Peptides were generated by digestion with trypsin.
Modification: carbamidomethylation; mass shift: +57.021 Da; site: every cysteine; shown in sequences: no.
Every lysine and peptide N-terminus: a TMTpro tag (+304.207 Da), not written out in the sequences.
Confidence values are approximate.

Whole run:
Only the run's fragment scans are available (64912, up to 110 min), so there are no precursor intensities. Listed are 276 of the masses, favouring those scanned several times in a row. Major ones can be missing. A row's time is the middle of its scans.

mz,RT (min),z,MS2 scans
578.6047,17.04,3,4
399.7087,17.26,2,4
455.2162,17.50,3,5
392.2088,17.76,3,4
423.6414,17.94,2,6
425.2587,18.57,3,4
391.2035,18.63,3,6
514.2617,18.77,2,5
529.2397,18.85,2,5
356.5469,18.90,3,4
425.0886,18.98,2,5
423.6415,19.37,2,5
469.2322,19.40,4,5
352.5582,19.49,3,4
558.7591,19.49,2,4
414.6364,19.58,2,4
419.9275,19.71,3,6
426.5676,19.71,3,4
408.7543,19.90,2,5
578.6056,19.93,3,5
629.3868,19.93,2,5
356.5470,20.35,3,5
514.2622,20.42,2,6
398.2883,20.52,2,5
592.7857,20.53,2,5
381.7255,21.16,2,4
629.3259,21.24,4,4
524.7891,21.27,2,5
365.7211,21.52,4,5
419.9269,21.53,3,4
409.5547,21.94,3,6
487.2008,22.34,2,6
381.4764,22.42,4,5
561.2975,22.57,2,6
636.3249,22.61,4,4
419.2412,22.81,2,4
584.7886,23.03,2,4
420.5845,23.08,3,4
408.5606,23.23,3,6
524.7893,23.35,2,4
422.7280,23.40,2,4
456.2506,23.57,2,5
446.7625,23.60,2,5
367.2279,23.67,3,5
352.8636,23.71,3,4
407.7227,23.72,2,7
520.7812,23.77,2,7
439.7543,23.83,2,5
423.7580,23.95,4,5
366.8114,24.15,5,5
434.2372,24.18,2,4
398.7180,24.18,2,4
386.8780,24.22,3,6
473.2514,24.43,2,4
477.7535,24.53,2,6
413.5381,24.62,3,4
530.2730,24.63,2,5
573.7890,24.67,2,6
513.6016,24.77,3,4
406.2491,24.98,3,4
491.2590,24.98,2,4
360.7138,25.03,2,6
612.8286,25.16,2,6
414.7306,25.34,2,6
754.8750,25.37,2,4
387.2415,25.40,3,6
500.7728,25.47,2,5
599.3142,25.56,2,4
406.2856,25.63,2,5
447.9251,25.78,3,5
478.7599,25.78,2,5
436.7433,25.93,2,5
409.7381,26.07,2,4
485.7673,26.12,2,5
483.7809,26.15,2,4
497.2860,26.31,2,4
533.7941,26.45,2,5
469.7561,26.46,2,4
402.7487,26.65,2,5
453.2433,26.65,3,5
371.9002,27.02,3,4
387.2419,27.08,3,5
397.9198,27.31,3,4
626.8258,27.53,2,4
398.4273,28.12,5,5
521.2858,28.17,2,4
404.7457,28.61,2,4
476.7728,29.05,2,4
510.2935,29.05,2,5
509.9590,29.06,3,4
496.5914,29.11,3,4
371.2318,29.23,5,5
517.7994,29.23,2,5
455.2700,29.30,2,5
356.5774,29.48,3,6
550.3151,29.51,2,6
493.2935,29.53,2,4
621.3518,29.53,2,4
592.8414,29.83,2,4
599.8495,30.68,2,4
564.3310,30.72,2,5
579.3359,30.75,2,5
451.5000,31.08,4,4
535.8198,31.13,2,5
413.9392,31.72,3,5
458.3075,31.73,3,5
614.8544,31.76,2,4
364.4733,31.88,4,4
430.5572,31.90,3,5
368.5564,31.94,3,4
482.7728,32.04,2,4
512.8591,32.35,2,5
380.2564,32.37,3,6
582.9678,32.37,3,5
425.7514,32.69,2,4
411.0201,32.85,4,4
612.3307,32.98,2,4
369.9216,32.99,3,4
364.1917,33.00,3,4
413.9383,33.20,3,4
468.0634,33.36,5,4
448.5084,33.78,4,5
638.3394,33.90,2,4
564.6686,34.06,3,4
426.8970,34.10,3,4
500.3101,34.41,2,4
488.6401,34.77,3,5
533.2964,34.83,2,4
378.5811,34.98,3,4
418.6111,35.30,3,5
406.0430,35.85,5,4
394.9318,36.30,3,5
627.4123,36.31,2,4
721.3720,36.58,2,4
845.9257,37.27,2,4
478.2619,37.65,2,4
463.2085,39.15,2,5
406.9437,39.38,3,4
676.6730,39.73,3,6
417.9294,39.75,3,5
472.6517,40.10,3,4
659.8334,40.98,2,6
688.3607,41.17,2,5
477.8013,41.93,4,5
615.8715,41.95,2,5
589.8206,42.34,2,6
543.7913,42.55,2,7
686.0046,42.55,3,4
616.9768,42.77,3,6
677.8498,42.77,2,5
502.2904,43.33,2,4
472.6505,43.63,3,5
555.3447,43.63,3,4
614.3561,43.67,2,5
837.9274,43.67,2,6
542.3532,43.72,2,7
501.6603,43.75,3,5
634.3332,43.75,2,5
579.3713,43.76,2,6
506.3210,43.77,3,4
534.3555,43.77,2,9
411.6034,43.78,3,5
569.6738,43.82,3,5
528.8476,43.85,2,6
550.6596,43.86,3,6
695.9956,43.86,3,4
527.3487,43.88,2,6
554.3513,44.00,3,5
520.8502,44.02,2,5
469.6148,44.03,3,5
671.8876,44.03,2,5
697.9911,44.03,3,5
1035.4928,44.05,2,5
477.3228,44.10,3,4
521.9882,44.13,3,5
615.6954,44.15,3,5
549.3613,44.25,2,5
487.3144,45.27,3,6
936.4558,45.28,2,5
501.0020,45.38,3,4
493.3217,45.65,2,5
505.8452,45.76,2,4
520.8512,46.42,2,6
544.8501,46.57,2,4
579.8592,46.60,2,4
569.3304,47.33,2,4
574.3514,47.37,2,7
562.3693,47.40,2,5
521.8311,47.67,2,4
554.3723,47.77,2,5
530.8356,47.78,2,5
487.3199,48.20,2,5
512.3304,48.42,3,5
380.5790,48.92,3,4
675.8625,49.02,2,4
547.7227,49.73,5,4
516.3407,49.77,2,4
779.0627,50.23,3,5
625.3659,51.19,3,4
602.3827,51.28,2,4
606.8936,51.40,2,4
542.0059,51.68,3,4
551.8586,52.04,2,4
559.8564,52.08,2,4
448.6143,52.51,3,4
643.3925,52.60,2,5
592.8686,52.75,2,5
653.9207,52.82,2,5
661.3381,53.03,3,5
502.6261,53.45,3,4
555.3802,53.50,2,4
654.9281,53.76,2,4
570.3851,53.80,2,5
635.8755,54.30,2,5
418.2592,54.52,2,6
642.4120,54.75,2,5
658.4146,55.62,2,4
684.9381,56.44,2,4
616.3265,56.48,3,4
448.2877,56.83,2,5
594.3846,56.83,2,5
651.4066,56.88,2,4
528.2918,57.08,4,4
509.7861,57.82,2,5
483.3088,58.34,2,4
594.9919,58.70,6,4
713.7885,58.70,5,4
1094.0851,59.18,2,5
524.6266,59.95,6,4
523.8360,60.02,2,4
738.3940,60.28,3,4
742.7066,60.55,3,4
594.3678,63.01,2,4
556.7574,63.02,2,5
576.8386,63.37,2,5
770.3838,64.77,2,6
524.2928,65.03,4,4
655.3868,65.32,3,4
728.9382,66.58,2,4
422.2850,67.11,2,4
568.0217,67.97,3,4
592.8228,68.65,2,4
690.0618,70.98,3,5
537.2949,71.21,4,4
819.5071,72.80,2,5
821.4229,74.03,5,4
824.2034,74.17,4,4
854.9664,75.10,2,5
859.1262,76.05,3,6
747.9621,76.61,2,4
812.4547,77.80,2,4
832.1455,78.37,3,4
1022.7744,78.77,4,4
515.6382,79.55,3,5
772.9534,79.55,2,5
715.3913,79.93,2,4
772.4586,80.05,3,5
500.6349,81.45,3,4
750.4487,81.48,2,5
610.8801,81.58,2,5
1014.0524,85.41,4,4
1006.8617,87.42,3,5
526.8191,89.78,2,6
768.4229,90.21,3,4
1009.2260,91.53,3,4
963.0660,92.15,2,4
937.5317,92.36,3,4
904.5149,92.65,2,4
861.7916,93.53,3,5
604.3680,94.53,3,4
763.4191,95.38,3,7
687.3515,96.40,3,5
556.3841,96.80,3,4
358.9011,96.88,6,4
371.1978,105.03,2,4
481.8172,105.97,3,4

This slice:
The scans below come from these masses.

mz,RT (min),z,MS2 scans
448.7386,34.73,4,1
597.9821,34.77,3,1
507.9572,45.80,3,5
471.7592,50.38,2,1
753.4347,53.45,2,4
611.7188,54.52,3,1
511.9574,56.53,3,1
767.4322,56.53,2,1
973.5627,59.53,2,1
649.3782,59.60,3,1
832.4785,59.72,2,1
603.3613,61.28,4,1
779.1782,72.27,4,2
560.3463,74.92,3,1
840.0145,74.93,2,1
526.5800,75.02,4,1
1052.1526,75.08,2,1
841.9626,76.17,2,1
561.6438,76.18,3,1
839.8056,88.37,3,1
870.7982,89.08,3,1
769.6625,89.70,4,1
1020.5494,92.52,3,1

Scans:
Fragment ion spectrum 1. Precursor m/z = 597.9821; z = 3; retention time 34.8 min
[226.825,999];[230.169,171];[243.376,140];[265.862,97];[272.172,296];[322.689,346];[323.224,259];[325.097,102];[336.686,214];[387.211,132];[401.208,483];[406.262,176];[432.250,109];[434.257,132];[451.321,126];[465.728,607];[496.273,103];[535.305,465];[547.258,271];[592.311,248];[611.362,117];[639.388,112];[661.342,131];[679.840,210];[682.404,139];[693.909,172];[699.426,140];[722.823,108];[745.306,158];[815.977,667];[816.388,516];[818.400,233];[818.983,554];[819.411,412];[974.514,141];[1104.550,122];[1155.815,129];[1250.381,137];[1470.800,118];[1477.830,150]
Leading candidate: ETHEEYALSRPR (prob. 0.99)
Fragment annotation: y2 (272.17); y6 (699.43); y8²⁺ (496.27); y11²⁺ (679.84); b1 (434.26); b2 (535.31); b3²⁺ (336.69); b4²⁺ (401.21); b5²⁺ (465.73); b6²⁺ (547.26); y5-NH3 (611.36); y6-NH3 (682.40); y8-NH3 (974.51); a1 (406.26); parent-NH3³⁺ (592.31)

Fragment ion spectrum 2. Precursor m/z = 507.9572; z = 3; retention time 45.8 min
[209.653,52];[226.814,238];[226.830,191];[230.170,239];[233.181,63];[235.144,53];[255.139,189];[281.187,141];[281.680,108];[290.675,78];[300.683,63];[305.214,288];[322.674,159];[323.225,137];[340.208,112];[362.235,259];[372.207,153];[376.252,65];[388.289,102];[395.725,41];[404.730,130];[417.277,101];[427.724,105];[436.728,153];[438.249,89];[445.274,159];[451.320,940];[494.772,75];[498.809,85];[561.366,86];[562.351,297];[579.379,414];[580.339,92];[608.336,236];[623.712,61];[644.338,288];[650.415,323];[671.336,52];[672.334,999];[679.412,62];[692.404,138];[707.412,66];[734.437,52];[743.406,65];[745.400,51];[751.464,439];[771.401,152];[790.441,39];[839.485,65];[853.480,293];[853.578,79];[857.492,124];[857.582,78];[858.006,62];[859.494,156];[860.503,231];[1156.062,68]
Leading candidate: GM(ox)YVTAQK (prob. 0.99)
Fragment annotation: y1 (451.32); y2 (579.38); y3 (650.42); y4 (751.46); b1 (362.24); b3 (672.33); b4 (771.40); y2-H2O (561.37); y2-NH3 (562.35); y2-NH3²⁺ (281.68); y4-NH3 (734.44); b2-CH4SO (445.27); b3-CH4SO (608.34); a3 (644.34); a4 (743.41); intact tag (305.21)

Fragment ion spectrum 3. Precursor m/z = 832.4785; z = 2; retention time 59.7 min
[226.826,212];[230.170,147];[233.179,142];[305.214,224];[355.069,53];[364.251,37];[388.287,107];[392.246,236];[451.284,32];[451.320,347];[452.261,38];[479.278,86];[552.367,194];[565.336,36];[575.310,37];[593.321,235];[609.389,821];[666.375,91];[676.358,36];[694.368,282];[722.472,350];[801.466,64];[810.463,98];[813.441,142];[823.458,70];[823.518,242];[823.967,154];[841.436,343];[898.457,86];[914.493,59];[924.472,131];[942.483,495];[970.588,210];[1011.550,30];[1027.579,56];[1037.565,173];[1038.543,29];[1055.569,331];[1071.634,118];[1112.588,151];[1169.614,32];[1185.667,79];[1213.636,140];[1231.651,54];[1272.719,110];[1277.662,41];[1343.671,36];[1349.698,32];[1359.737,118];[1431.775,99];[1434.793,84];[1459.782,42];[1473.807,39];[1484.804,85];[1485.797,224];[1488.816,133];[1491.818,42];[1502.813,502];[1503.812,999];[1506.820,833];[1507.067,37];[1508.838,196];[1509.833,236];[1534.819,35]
Leading candidate: SSNTFTLGTK (prob. 0.99)
Fragment annotation: y1 (451.32); y2 (552.37); y3 (609.39); y4 (722.47); y5 (823.52); y6 (970.59); y7 (1071.63); y9 (1272.72); b1 (392.25); b2 (479.28); b3 (593.32); b4 (694.37); b5 (841.44); b6 (942.48); b7 (1055.57); b8 (1112.59); b9 (1213.64); b3-H2O (575.31); b4-H2O (676.36); b6-H2O (924.47); b7-H2O (1037.57); b7-NH3 (1038.54); a1 (364.25); a2 (451.28); a4 (666.38); a5 (813.44); a6 (914.49); a7 (1027.58); parent-NH3²⁺ (823.97); intact tag (305.21)

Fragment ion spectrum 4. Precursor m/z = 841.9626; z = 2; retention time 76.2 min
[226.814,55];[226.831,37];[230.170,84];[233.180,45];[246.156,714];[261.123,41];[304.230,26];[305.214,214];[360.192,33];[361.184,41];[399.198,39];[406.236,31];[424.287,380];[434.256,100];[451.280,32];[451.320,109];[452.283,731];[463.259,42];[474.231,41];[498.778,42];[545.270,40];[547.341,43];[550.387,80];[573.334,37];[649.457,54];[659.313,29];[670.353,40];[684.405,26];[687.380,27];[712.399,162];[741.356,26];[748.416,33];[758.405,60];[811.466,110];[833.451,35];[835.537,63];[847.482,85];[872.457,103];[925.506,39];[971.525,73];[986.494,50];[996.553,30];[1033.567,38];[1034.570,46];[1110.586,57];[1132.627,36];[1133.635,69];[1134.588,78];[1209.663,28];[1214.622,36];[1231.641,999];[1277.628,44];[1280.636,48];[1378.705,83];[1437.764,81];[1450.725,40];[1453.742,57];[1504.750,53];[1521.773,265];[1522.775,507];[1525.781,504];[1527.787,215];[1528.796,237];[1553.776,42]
Leading candidate: FPYVNANVIDAR (prob. 0.99)
Fragment annotation: y2 (246.16); y3 (361.18); y5 (573.33); y6 (687.38); y7 (758.41); y8 (872.46); y9 (971.53); y10 (1134.59); y11 (1231.64); b1 (452.28); b3 (712.40); b4 (811.47); b5 (925.51); b6 (996.55); b7 (1110.59); b8 (1209.66); b10 (1437.76); y6-NH3 (670.35); y11-NH3 (1214.62); a1 (424.29); a3 (684.41); parent-NH3²⁺ (833.45); internal-PY (261.12); internal-PYV (360.19); internal-VNAN (399.20); internal-PYVN (474.23); internal-PYVNA (545.27); internal-PYVNAN (659.31); intact tag (305.21)
Further peaks fit a co-eluting peptide: EIGGSVWVVK/2 at m/z 841.51, with y1 (451.32); b2 (547.34); y2 (550.39); y3 (649.46); b5 (748.42); y4 (835.54); b6 (847.48); b7 (1033.57); b8 (1132.63)

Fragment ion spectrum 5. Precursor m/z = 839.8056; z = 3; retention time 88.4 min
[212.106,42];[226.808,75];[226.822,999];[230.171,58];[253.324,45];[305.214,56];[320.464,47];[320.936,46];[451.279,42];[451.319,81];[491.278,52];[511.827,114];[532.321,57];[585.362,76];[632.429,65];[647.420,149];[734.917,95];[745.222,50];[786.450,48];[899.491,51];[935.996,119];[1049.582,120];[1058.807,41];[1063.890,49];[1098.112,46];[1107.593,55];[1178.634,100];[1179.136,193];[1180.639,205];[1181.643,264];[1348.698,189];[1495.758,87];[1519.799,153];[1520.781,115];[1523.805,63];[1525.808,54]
Leading candidate: GEVKFPSDMVGDFVLLR (prob. 0.90)
Fragment annotation: y5 (647.42); y9 (1049.58); y12 (1348.70); y13 (1495.76); b2 (491.28); b4²⁺ (511.83); b5²⁺ (585.36); b8²⁺ (734.92); b12²⁺ (936.00); intact tag (305.21)

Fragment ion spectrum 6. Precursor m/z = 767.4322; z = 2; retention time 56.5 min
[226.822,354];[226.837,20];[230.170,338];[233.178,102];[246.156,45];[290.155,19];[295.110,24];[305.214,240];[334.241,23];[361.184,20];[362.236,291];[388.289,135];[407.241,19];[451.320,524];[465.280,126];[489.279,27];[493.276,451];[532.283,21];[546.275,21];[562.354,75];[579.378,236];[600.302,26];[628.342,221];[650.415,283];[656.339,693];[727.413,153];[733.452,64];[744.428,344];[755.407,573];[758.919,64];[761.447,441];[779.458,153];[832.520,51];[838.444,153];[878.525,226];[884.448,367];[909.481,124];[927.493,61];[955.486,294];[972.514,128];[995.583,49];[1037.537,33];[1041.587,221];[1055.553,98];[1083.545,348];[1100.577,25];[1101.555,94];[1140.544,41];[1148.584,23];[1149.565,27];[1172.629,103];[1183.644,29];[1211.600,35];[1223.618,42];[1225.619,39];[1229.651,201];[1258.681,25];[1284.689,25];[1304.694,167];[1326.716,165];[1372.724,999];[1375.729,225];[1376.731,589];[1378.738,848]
Relative to scan 2, the neutral mass is about 12.00 Da heavier. Recurring here: scan 2's b1, y1, y2 and y3.
Leading candidate: GMYVT(fo)AQK (prob. 0.90)
Fragment annotation: y1 (451.32); y2 (579.38); y3 (650.42); y4 (779.46); y5 (878.53); y6 (1041.59); y7 (1172.63); b1 (362.24); b2 (493.28); b3 (656.34); b4 (755.41); b5 (884.45); b6 (955.49); b7 (1083.55); y2-NH3 (562.35); y4-H2O (761.45); a1 (334.24); a2 (465.28); a3 (628.34); a4 (727.41); a6 (927.49); a7 (1055.55); parent-NH3²⁺ (758.92); internal-MY (295.11); intact tag (305.21)

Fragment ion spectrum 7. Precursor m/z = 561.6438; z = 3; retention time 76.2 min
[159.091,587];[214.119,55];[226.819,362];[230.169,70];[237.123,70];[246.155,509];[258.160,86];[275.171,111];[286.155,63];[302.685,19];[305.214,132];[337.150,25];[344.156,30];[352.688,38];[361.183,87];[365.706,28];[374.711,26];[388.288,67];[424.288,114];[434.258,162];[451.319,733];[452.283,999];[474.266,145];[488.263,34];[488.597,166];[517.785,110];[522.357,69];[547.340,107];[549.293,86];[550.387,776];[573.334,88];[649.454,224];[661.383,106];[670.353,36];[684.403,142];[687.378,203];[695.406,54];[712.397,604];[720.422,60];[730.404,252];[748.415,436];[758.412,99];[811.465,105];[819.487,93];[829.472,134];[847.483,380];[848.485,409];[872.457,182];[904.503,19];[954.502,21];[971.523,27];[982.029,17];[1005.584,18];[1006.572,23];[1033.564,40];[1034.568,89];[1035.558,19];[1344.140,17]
Same neutral mass as scan 4, at another charge and at about the same time. Recurring here: scan 4's b4, y2, y3, y5, y6, y7, y8 and y9.
Leading candidate: FPYVNANVIDAR (prob. 0.99)
Fragment annotation: y2 (246.16); y3 (361.18); y4 (474.27); y5 (573.33); y6 (687.38); y7 (758.41); y8 (872.46); y9 (971.52); b1 (452.28); b3 (712.40); b4 (811.47); y3-NH3 (344.16); y6-NH3 (670.35); y9-NH3 (954.50); a1 (424.29); a3 (684.40); intact tag (305.21)
Further peaks fit a co-eluting peptide: EIGGSVWVVK/3 at m/z 561.34, with y1 (451.32); b2 (547.34); y2 (550.39); y3 (649.45); b4 (661.38); b5 (748.42); b6 (847.48); b7 (1033.56)

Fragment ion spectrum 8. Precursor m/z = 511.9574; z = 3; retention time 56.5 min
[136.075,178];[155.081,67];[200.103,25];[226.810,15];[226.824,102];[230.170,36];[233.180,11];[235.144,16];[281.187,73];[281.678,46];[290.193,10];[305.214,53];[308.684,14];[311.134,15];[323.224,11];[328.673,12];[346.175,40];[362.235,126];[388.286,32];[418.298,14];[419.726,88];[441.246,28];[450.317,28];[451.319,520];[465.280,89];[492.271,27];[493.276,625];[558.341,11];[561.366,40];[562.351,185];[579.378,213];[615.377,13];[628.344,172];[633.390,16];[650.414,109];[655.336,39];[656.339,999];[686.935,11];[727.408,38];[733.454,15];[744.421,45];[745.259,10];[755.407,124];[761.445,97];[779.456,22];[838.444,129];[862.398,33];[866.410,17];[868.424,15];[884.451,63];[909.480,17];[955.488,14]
The same neutral mass as scan 6, in a different charge state and at about the same time. Shared peaks include that scan's b3, b4, b5, b6, y1, y2, y3 and y4.
Leading candidate: GMYVT(fo)AQK (prob. 0.90)
Fragment annotation: y1 (451.32); y2 (579.38); y2²⁺ (290.19); y3 (650.41); y4 (779.46); b1 (362.24); b2 (493.28); b3 (656.34); b4 (755.41); b5 (884.45); b6 (955.49); y2-H2O (561.37); y2-NH3 (562.35); y2-NH3²⁺ (281.68); y3-NH3 (633.39); y4-H2O (761.45); a2 (465.28); a3 (628.34); a4 (727.41); internal-AQ (200.10); Y immonium (136.08); intact tag (305.21)

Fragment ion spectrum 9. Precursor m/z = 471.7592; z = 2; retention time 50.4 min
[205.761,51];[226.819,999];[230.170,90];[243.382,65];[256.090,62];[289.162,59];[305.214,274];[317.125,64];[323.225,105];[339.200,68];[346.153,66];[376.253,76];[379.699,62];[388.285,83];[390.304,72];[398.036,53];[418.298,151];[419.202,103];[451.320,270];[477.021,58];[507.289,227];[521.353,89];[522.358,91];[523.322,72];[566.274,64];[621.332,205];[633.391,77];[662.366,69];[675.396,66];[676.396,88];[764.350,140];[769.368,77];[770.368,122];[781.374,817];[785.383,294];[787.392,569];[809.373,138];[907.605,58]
Leading candidate: no reliable match

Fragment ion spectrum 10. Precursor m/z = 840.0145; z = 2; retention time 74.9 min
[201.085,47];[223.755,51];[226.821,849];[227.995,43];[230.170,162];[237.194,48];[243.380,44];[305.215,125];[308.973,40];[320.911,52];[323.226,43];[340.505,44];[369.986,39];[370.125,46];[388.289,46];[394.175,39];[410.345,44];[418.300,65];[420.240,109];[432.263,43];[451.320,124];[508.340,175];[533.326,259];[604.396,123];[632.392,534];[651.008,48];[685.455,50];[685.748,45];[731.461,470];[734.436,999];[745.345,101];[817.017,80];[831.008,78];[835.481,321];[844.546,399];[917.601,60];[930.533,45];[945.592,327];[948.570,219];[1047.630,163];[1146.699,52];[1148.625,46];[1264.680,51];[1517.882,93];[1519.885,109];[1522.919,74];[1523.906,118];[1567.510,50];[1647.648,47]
Leading candidate: S(fo)LVVLTPEGK (prob. 0.90)
Fragment annotation: y1 (451.32); y2 (508.34); y4 (734.44); y5 (835.48); y6 (948.57); y7 (1047.63); y8 (1146.70); b1 (420.24); b2 (533.33); b3 (632.39); b4 (731.46); b5 (844.55); b6 (945.59); a3 (604.40); a6 (917.60); parent-H2O²⁺ (831.01); intact tag (305.22)

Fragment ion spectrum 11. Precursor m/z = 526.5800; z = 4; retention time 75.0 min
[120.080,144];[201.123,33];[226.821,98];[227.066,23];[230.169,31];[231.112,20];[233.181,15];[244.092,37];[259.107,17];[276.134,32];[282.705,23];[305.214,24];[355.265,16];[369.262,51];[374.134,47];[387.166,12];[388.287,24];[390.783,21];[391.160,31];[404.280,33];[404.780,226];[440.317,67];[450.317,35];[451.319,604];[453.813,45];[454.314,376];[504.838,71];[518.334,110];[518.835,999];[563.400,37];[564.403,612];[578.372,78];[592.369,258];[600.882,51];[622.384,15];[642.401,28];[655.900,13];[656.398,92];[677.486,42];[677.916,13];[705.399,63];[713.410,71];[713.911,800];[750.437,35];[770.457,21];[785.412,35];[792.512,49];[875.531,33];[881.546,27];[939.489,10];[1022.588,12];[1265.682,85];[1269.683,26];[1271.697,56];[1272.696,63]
Leading candidate: KAVEFQDILK (prob. 0.99)
Fragment annotation: y1 (451.32); y2 (564.40); y2²⁺ (282.71); y3 (677.49); y4 (792.51); b1²⁺ (369.26); b2²⁺ (404.78); b3²⁺ (454.31); b4²⁺ (518.84); b5²⁺ (592.37); b6²⁺ (656.40); b7²⁺ (713.91); b8²⁺ (770.46); b7-NH3²⁺ (705.40); internal-QD (244.09); internal-FQ (276.13); internal-FQD (391.16); F immonium (120.08); intact tag (305.21)

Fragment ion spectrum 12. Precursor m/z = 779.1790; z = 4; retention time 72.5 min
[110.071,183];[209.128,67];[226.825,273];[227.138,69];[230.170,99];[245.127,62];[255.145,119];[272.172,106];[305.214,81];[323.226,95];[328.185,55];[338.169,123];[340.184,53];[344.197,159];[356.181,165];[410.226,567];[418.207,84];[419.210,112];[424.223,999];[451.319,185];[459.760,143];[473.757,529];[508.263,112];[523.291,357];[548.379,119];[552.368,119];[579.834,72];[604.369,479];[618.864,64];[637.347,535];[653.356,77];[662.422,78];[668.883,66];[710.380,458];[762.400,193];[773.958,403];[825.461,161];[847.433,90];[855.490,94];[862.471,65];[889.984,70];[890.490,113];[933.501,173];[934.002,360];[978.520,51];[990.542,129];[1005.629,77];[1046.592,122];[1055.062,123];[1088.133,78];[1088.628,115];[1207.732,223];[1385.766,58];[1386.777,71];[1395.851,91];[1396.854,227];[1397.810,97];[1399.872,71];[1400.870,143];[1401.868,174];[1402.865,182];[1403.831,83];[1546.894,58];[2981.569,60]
Leading candidate: no peptide assigned

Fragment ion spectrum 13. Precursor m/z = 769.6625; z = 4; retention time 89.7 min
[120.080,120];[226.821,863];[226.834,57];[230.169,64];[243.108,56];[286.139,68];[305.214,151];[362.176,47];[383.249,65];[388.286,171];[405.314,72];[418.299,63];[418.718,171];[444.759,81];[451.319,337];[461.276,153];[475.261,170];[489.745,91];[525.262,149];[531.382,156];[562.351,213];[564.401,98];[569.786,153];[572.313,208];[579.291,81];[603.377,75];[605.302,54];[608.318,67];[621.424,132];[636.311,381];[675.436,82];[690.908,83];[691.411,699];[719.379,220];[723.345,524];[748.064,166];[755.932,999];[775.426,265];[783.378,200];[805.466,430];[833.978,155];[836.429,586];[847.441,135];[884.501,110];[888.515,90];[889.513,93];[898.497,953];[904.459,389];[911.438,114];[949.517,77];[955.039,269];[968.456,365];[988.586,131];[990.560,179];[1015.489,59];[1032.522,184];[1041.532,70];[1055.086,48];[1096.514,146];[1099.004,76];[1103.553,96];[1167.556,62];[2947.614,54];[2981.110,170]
Leading candidate: STDDLLKEVGELAQGGAFGSIM(ox)GR (prob. 0.99)
Fragment annotation: y5 (579.29); y6 (636.31); y7 (783.38); y9 (911.44); y10 (968.46); y11 (1096.51); y12 (1167.56); b3 (608.32); b4 (723.35); b5 (836.43); b6 (949.52); b7²⁺ (691.41); b8²⁺ (755.93); b9²⁺ (805.47); b10²⁺ (833.98); b11²⁺ (898.50); b12²⁺ (955.04); b13²⁺ (990.56); y6-CH4SO (572.31); y7-CH4SO (719.38); y9-CH4SO (847.44); y10-CH4SO (904.46); y11-CH4SO (1032.52); y12-CH4SO (1103.55); internal-QGG (243.11); internal-EVG (286.14); internal-KE (562.35); internal-LKE (675.44); F immonium (120.08); intact tag (305.21)

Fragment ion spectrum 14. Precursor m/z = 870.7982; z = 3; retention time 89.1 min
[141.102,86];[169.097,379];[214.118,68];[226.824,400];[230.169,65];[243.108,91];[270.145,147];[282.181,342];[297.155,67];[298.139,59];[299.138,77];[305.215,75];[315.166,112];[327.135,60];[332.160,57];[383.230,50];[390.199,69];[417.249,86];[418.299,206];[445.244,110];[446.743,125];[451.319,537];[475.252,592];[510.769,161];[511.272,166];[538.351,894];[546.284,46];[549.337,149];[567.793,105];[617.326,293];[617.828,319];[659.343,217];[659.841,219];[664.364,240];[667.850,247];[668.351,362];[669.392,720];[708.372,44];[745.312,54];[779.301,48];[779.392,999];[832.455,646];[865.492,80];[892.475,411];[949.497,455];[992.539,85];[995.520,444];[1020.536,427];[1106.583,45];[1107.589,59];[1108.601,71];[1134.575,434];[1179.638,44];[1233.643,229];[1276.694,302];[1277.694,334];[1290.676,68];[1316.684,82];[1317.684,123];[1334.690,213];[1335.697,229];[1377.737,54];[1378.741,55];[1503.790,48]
Leading candidate: LMDDLGANVTPAIYYMSK (prob. 0.99)
Fragment annotation: y1 (451.32); y2 (538.35); y3 (669.39); y4 (832.46); y5 (995.52); y6 (1108.60); y7 (1179.64); y8 (1276.69); y9 (1377.74); b1 (418.30); b2 (549.34); b3 (664.36); b4 (779.39); b5 (892.48); b6 (949.50); b7 (1020.54); b8 (1134.58); b9 (1233.64); b10 (1334.69); b10-H2O (1316.68); a7 (992.54); a8 (1106.58); internal-PA-CO (141.10); internal-PA (169.10); internal-NV (214.12); internal-GAN (243.11); internal-TPA (270.15); internal-PAI (282.18); internal-NVT-H2O (297.16); internal-YY-CO (299.14); internal-NVT (315.17); internal-YY (327.14); internal-TPAI (383.23); internal-PAIY (445.24); intact tag (305.22); a8 M+1 (1107.59); y8 M+1 (1277.69); b10-H2O M+1 (1317.68); b10 M+1 (1335.70); y9 M+1 (1378.74)

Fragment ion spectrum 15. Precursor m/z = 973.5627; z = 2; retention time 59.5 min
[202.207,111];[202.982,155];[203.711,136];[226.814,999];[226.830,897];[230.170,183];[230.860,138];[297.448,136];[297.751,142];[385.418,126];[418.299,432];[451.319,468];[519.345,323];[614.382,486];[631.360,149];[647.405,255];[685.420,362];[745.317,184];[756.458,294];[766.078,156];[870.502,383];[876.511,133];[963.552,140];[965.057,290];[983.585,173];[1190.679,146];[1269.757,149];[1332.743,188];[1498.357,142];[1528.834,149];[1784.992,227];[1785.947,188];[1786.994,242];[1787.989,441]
Leading candidate: LTQTQSLNAAYK (prob. 0.99)
Fragment annotation: y1 (451.32); y2 (614.38); y3 (685.42); y4 (756.46); y5 (870.50); y6 (983.59); y11 (1528.83); b1 (418.30); b2 (519.35); b3 (647.41); b5 (876.51); b6 (963.55); b8 (1190.68); b10 (1332.74); parent-NH3²⁺ (965.06)

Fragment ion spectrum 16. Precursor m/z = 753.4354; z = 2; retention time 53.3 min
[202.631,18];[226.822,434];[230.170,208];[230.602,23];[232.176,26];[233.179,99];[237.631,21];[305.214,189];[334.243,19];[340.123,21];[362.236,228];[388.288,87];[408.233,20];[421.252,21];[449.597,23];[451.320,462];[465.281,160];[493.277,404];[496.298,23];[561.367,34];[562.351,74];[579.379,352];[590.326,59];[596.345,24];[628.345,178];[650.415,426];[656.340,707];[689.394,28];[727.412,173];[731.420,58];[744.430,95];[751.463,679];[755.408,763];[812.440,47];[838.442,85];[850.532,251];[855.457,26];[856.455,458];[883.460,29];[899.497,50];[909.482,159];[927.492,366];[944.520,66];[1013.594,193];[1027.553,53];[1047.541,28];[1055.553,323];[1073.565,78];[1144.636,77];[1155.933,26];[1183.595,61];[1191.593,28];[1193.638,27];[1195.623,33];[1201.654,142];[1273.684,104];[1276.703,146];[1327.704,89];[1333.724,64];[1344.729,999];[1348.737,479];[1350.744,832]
Relative to scan 2, this peptide measures about 15.99 Da lighter. The peaks in common include scan 2's b1, y1, y2, y3 and y4. Shifted by that mass: that scan's b3 to 656.34, b4 to 755.41.
Leading candidate: GMYVTAQK (prob. 0.99)
Fragment annotation: y1 (451.32); y2 (579.38); y3 (650.42); y4 (751.46); y5 (850.53); y6 (1013.59); y7 (1144.64); b1 (362.24); b2 (493.28); b3 (656.34); b4 (755.41); b5 (856.46); b6 (927.49); b7 (1055.55); y2-H2O (561.37); y2-NH3 (562.35); b5-H2O (838.44); b6-H2O (909.48); a1 (334.24); a2 (465.28); a3 (628.35); a4 (727.41); a6 (899.50); a7 (1027.55); parent-H2O²⁺ (744.43); intact tag (305.21)

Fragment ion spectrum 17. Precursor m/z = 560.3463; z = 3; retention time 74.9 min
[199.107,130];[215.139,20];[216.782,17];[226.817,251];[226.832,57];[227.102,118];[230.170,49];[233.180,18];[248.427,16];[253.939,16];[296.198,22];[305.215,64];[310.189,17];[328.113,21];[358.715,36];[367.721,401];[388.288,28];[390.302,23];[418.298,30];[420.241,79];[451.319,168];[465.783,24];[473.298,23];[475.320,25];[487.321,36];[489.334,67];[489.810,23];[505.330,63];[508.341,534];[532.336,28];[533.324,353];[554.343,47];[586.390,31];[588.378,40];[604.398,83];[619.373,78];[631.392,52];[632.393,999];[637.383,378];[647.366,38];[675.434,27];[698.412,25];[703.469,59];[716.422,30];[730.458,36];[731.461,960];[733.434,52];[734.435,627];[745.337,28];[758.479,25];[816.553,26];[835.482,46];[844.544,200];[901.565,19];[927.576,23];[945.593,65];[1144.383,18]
Same neutral mass as scan 10, in a different charge state and at about the same time. Shared peaks include scan 10's b3, b4, b5, b6, y1, y2, y4 and y5.
Leading candidate: S(fo)LVVLTPEGK (prob. 0.90)
Fragment annotation: y1 (451.32); y2 (508.34); y3 (637.38); y4 (734.44); y4²⁺ (367.72); y5 (835.48); b1 (420.24); b2 (533.32); b3 (632.39); b4 (731.46); b5 (844.54); b6 (945.59); y3-H2O (619.37); y3-H2O²⁺ (310.19); y4-H2O (716.42); y4-H2O²⁺ (358.72); y6-H2O²⁺ (465.78); b6-H2O (927.58); a2 (505.33); a3 (604.40); a4 (703.47); a5 (816.55); parent-H2O³⁺ (554.34); internal-TP (199.11); internal-LT (215.14); internal-PE (227.10); intact tag (305.22)

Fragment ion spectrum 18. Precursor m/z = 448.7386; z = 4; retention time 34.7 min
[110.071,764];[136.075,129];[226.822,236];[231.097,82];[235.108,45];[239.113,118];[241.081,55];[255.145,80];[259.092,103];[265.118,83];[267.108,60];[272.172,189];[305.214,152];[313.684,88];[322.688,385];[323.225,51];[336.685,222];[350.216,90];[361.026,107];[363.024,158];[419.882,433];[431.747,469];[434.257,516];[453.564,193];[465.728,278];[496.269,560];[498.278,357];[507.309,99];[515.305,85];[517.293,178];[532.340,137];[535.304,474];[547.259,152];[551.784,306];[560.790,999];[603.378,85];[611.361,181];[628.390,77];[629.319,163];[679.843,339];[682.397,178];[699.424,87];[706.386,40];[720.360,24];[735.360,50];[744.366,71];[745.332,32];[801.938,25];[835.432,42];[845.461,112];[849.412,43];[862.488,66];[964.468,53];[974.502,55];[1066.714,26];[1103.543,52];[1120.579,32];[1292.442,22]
The same neutral mass as scan 1, at another charge and at about the same time. Shared peaks include that scan's b2, b3²⁺, b5²⁺, b6²⁺, y2, y6, y8²⁺ and y11²⁺.
Leading candidate: ETHEEYALSRPR (prob. 0.99)
Fragment annotation: y2 (272.17); y4 (515.31); y5 (628.39); y6 (699.42); y6²⁺ (350.22); y7 (862.49); y7²⁺ (431.75); y8²⁺ (496.27); y9 (1120.58); y9²⁺ (560.79); y10²⁺ (629.32); y10³⁺ (419.88); y11²⁺ (679.84); y11³⁺ (453.56); b1 (434.26); b2 (535.30); b3²⁺ (336.69); b5²⁺ (465.73); b6²⁺ (547.26); y2-NH3 (255.15); y4-NH3 (498.28); y5-NH3 (611.36); y6-NH3 (682.40); y7-NH3 (845.46); y8-NH3 (974.50); y9-NH3 (1103.54); y9-H2O²⁺ (551.78); b2-H2O (517.29); a2 (507.31); internal-EE-CO (231.10); internal-YA (235.11); internal-TH (239.11); internal-EE-H2O (241.08); internal-EE (259.09); internal-HE (267.11); H immonium (110.07); Y immonium (136.08); intact tag (305.21)

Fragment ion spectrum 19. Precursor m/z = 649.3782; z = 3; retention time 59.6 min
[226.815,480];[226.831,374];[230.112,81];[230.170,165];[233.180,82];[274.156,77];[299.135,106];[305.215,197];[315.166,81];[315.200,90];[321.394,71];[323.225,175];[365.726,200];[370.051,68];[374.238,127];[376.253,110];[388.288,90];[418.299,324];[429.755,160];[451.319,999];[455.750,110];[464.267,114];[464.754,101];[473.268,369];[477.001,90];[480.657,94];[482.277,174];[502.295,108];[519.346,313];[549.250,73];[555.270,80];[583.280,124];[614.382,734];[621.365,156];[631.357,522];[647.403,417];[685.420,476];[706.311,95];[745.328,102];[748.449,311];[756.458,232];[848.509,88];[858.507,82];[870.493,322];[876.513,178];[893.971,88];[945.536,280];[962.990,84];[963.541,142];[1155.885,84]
The same neutral mass as scan 15, at another charge and at about the same time. Recurring here: that scan's b3, b5, b6, y1, y2, y3, y4 and y5.
Leading candidate: LTQTQSLNAAYK (prob. 0.99)
Fragment annotation: y1 (451.32); y2 (614.38); y3 (685.42); y4 (756.46); y5 (870.49); b1 (418.30); b2 (519.35); b3 (647.40); b4 (748.45); b5 (876.51); b6 (963.54); b5-H2O (858.51); b6-H2O (945.54); a5 (848.51); internal-TQ (230.11); internal-SLN (315.17); intact tag (305.22)

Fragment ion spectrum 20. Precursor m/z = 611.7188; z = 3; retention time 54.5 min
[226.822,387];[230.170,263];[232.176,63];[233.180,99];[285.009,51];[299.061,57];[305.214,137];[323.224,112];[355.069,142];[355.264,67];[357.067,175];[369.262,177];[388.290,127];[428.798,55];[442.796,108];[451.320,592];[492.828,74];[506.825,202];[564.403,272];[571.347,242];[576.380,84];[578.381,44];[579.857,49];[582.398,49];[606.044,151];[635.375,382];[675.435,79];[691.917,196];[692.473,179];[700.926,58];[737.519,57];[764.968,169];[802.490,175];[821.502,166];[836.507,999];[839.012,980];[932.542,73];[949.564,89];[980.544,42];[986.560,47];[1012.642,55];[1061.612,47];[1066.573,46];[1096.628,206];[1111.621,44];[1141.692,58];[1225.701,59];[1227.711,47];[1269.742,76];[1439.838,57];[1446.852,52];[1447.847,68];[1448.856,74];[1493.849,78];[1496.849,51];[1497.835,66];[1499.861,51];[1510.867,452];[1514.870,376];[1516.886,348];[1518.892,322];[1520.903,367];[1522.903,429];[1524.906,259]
Leading candidate: KFQEQLK (prob. 0.99)
Fragment annotation: y1 (451.32); y2 (564.40); y4 (821.50); y5 (949.56); y6 (1096.63); b1 (737.52); b1²⁺ (369.26); b2²⁺ (442.80); b3 (1012.64); b3²⁺ (506.83); b4 (1141.69); b4²⁺ (571.35); b5 (1269.74); b5²⁺ (635.38); b6²⁺ (691.92); y3-NH3 (675.44); y5-NH3 (932.54); parent-NH3³⁺ (606.04); intact tag (305.21)

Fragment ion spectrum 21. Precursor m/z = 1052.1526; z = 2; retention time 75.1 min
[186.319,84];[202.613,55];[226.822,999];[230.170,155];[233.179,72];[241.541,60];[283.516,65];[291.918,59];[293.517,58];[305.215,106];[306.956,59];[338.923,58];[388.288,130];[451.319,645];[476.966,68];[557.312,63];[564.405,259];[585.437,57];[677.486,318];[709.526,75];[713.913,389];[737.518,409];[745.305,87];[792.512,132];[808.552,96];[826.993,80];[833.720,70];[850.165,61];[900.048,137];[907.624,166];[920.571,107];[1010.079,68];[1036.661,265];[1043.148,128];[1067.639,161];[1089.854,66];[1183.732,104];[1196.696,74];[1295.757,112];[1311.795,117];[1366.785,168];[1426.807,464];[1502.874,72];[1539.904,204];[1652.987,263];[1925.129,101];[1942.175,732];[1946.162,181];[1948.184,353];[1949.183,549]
The same neutral mass as scan 11, in a different charge state and at about the same time. The peaks in common include scan 11's b7²⁺, y1, y2, y3 and y4.
Leading candidate: KAVEFQDILK (prob. 0.99)
Fragment annotation: y1 (451.32); y2 (564.41); y3 (677.49); y4 (792.51); y5 (920.57); y6 (1067.64); y7 (1196.70); y8 (1295.76); y9 (1366.79); b1 (737.52); b2 (808.55); b3 (907.62); b4 (1036.66); b5 (1183.73); b6 (1311.80); b7 (1426.81); b7²⁺ (713.91); b8 (1539.90); b9 (1652.99); b9²⁺ (826.99); a1 (709.53); parent-H2O²⁺ (1043.15); intact tag (305.22)

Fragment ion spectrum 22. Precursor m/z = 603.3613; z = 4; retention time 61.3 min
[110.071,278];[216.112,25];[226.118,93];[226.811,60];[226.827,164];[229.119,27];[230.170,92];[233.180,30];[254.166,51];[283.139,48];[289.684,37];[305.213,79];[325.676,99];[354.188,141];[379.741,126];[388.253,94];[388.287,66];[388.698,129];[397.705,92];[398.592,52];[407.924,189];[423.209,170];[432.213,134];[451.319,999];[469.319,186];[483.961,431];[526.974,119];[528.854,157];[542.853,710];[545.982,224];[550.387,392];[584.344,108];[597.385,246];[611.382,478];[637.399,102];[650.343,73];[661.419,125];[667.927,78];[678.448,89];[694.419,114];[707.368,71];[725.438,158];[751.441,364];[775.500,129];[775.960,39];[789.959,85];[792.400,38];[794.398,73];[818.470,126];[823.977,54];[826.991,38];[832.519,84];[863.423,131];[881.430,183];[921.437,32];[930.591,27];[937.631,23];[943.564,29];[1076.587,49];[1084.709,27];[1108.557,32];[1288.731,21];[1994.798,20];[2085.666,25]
Leading candidate: KVTFHIDEGPQVK (prob. 0.99)
Fragment annotation: y1 (451.32); y2 (550.39); y3 (678.45); y4 (775.50); y4²⁺ (388.25); y5 (832.52); y7 (1076.59); b3 (937.63); b3²⁺ (469.32); b4 (1084.71); b4²⁺ (542.85); b5²⁺ (611.38); b5³⁺ (407.92); b6²⁺ (667.93); b7²⁺ (725.44); b7³⁺ (483.96); b8²⁺ (789.96); b8³⁺ (526.97); b9²⁺ (818.47); b9³⁺ (545.98); y3-NH3 (661.42); y4-NH3²⁺ (379.74); internal-PQ (226.12); internal-ID (229.12); internal-GPQ (283.14); H immonium (110.07); intact tag (305.21)

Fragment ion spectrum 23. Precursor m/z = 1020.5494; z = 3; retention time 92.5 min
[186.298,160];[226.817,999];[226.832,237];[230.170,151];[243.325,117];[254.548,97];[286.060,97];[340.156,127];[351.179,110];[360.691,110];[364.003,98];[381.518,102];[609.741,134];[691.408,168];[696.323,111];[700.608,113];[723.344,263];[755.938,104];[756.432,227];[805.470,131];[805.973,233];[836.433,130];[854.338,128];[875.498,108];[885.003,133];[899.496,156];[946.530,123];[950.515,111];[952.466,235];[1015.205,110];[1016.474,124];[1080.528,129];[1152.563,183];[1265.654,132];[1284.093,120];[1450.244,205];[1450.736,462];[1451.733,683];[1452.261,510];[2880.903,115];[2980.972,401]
Compared with scan 13, the neutral mass is about 15.99 Da lighter. Shared peaks include scan 13's b4, b5, b7²⁺, b8²⁺ and b9²⁺. Moved by the same mass: that scan's y10 to 952.47, y11 to 1080.53.
Leading candidate: STDDLLKEVGELAQGGAFGSIMGR (prob. 0.90)
Fragment annotation: y10 (952.47); y11 (1080.53); y15 (1450.74); b4 (723.34); b5 (836.43); b7²⁺ (691.41); b8²⁺ (755.94); b9²⁺ (805.47); b12-NH3²⁺ (946.53); b9²⁺ M+1 (805.97); y15 M+1 (1451.73)

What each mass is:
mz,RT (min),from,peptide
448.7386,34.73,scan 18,ETHEEYALSRPR
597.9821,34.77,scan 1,ETHEEYALSRPR
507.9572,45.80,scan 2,GM(ox)YVTAQK
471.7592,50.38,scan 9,not assigned
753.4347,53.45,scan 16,GMYVTAQK
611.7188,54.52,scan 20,KFQEQLK
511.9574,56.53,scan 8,GMYVT(fo)AQK
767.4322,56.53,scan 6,GMYVT(fo)AQK
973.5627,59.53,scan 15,LTQTQSLNAAYK
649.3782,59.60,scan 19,LTQTQSLNAAYK
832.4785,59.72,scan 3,SSNTFTLGTK
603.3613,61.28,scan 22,KVTFHIDEGPQVK
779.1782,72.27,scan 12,not assigned
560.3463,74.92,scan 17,S(fo)LVVLTPEGK
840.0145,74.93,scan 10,S(fo)LVVLTPEGK
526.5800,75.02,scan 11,KAVEFQDILK
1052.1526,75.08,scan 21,KAVEFQDILK
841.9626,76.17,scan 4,FPYVNANVIDAR
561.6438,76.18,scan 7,FPYVNANVIDAR
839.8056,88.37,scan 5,GEVKFPSDMVGDFVLLR
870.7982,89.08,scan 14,LMDDLGANVTPAIYYMSK
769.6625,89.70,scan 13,STDDLLKEVGELAQGGAFGSIM(ox)GR
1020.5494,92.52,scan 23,STDDLLKEVGELAQGGAFGSIMGR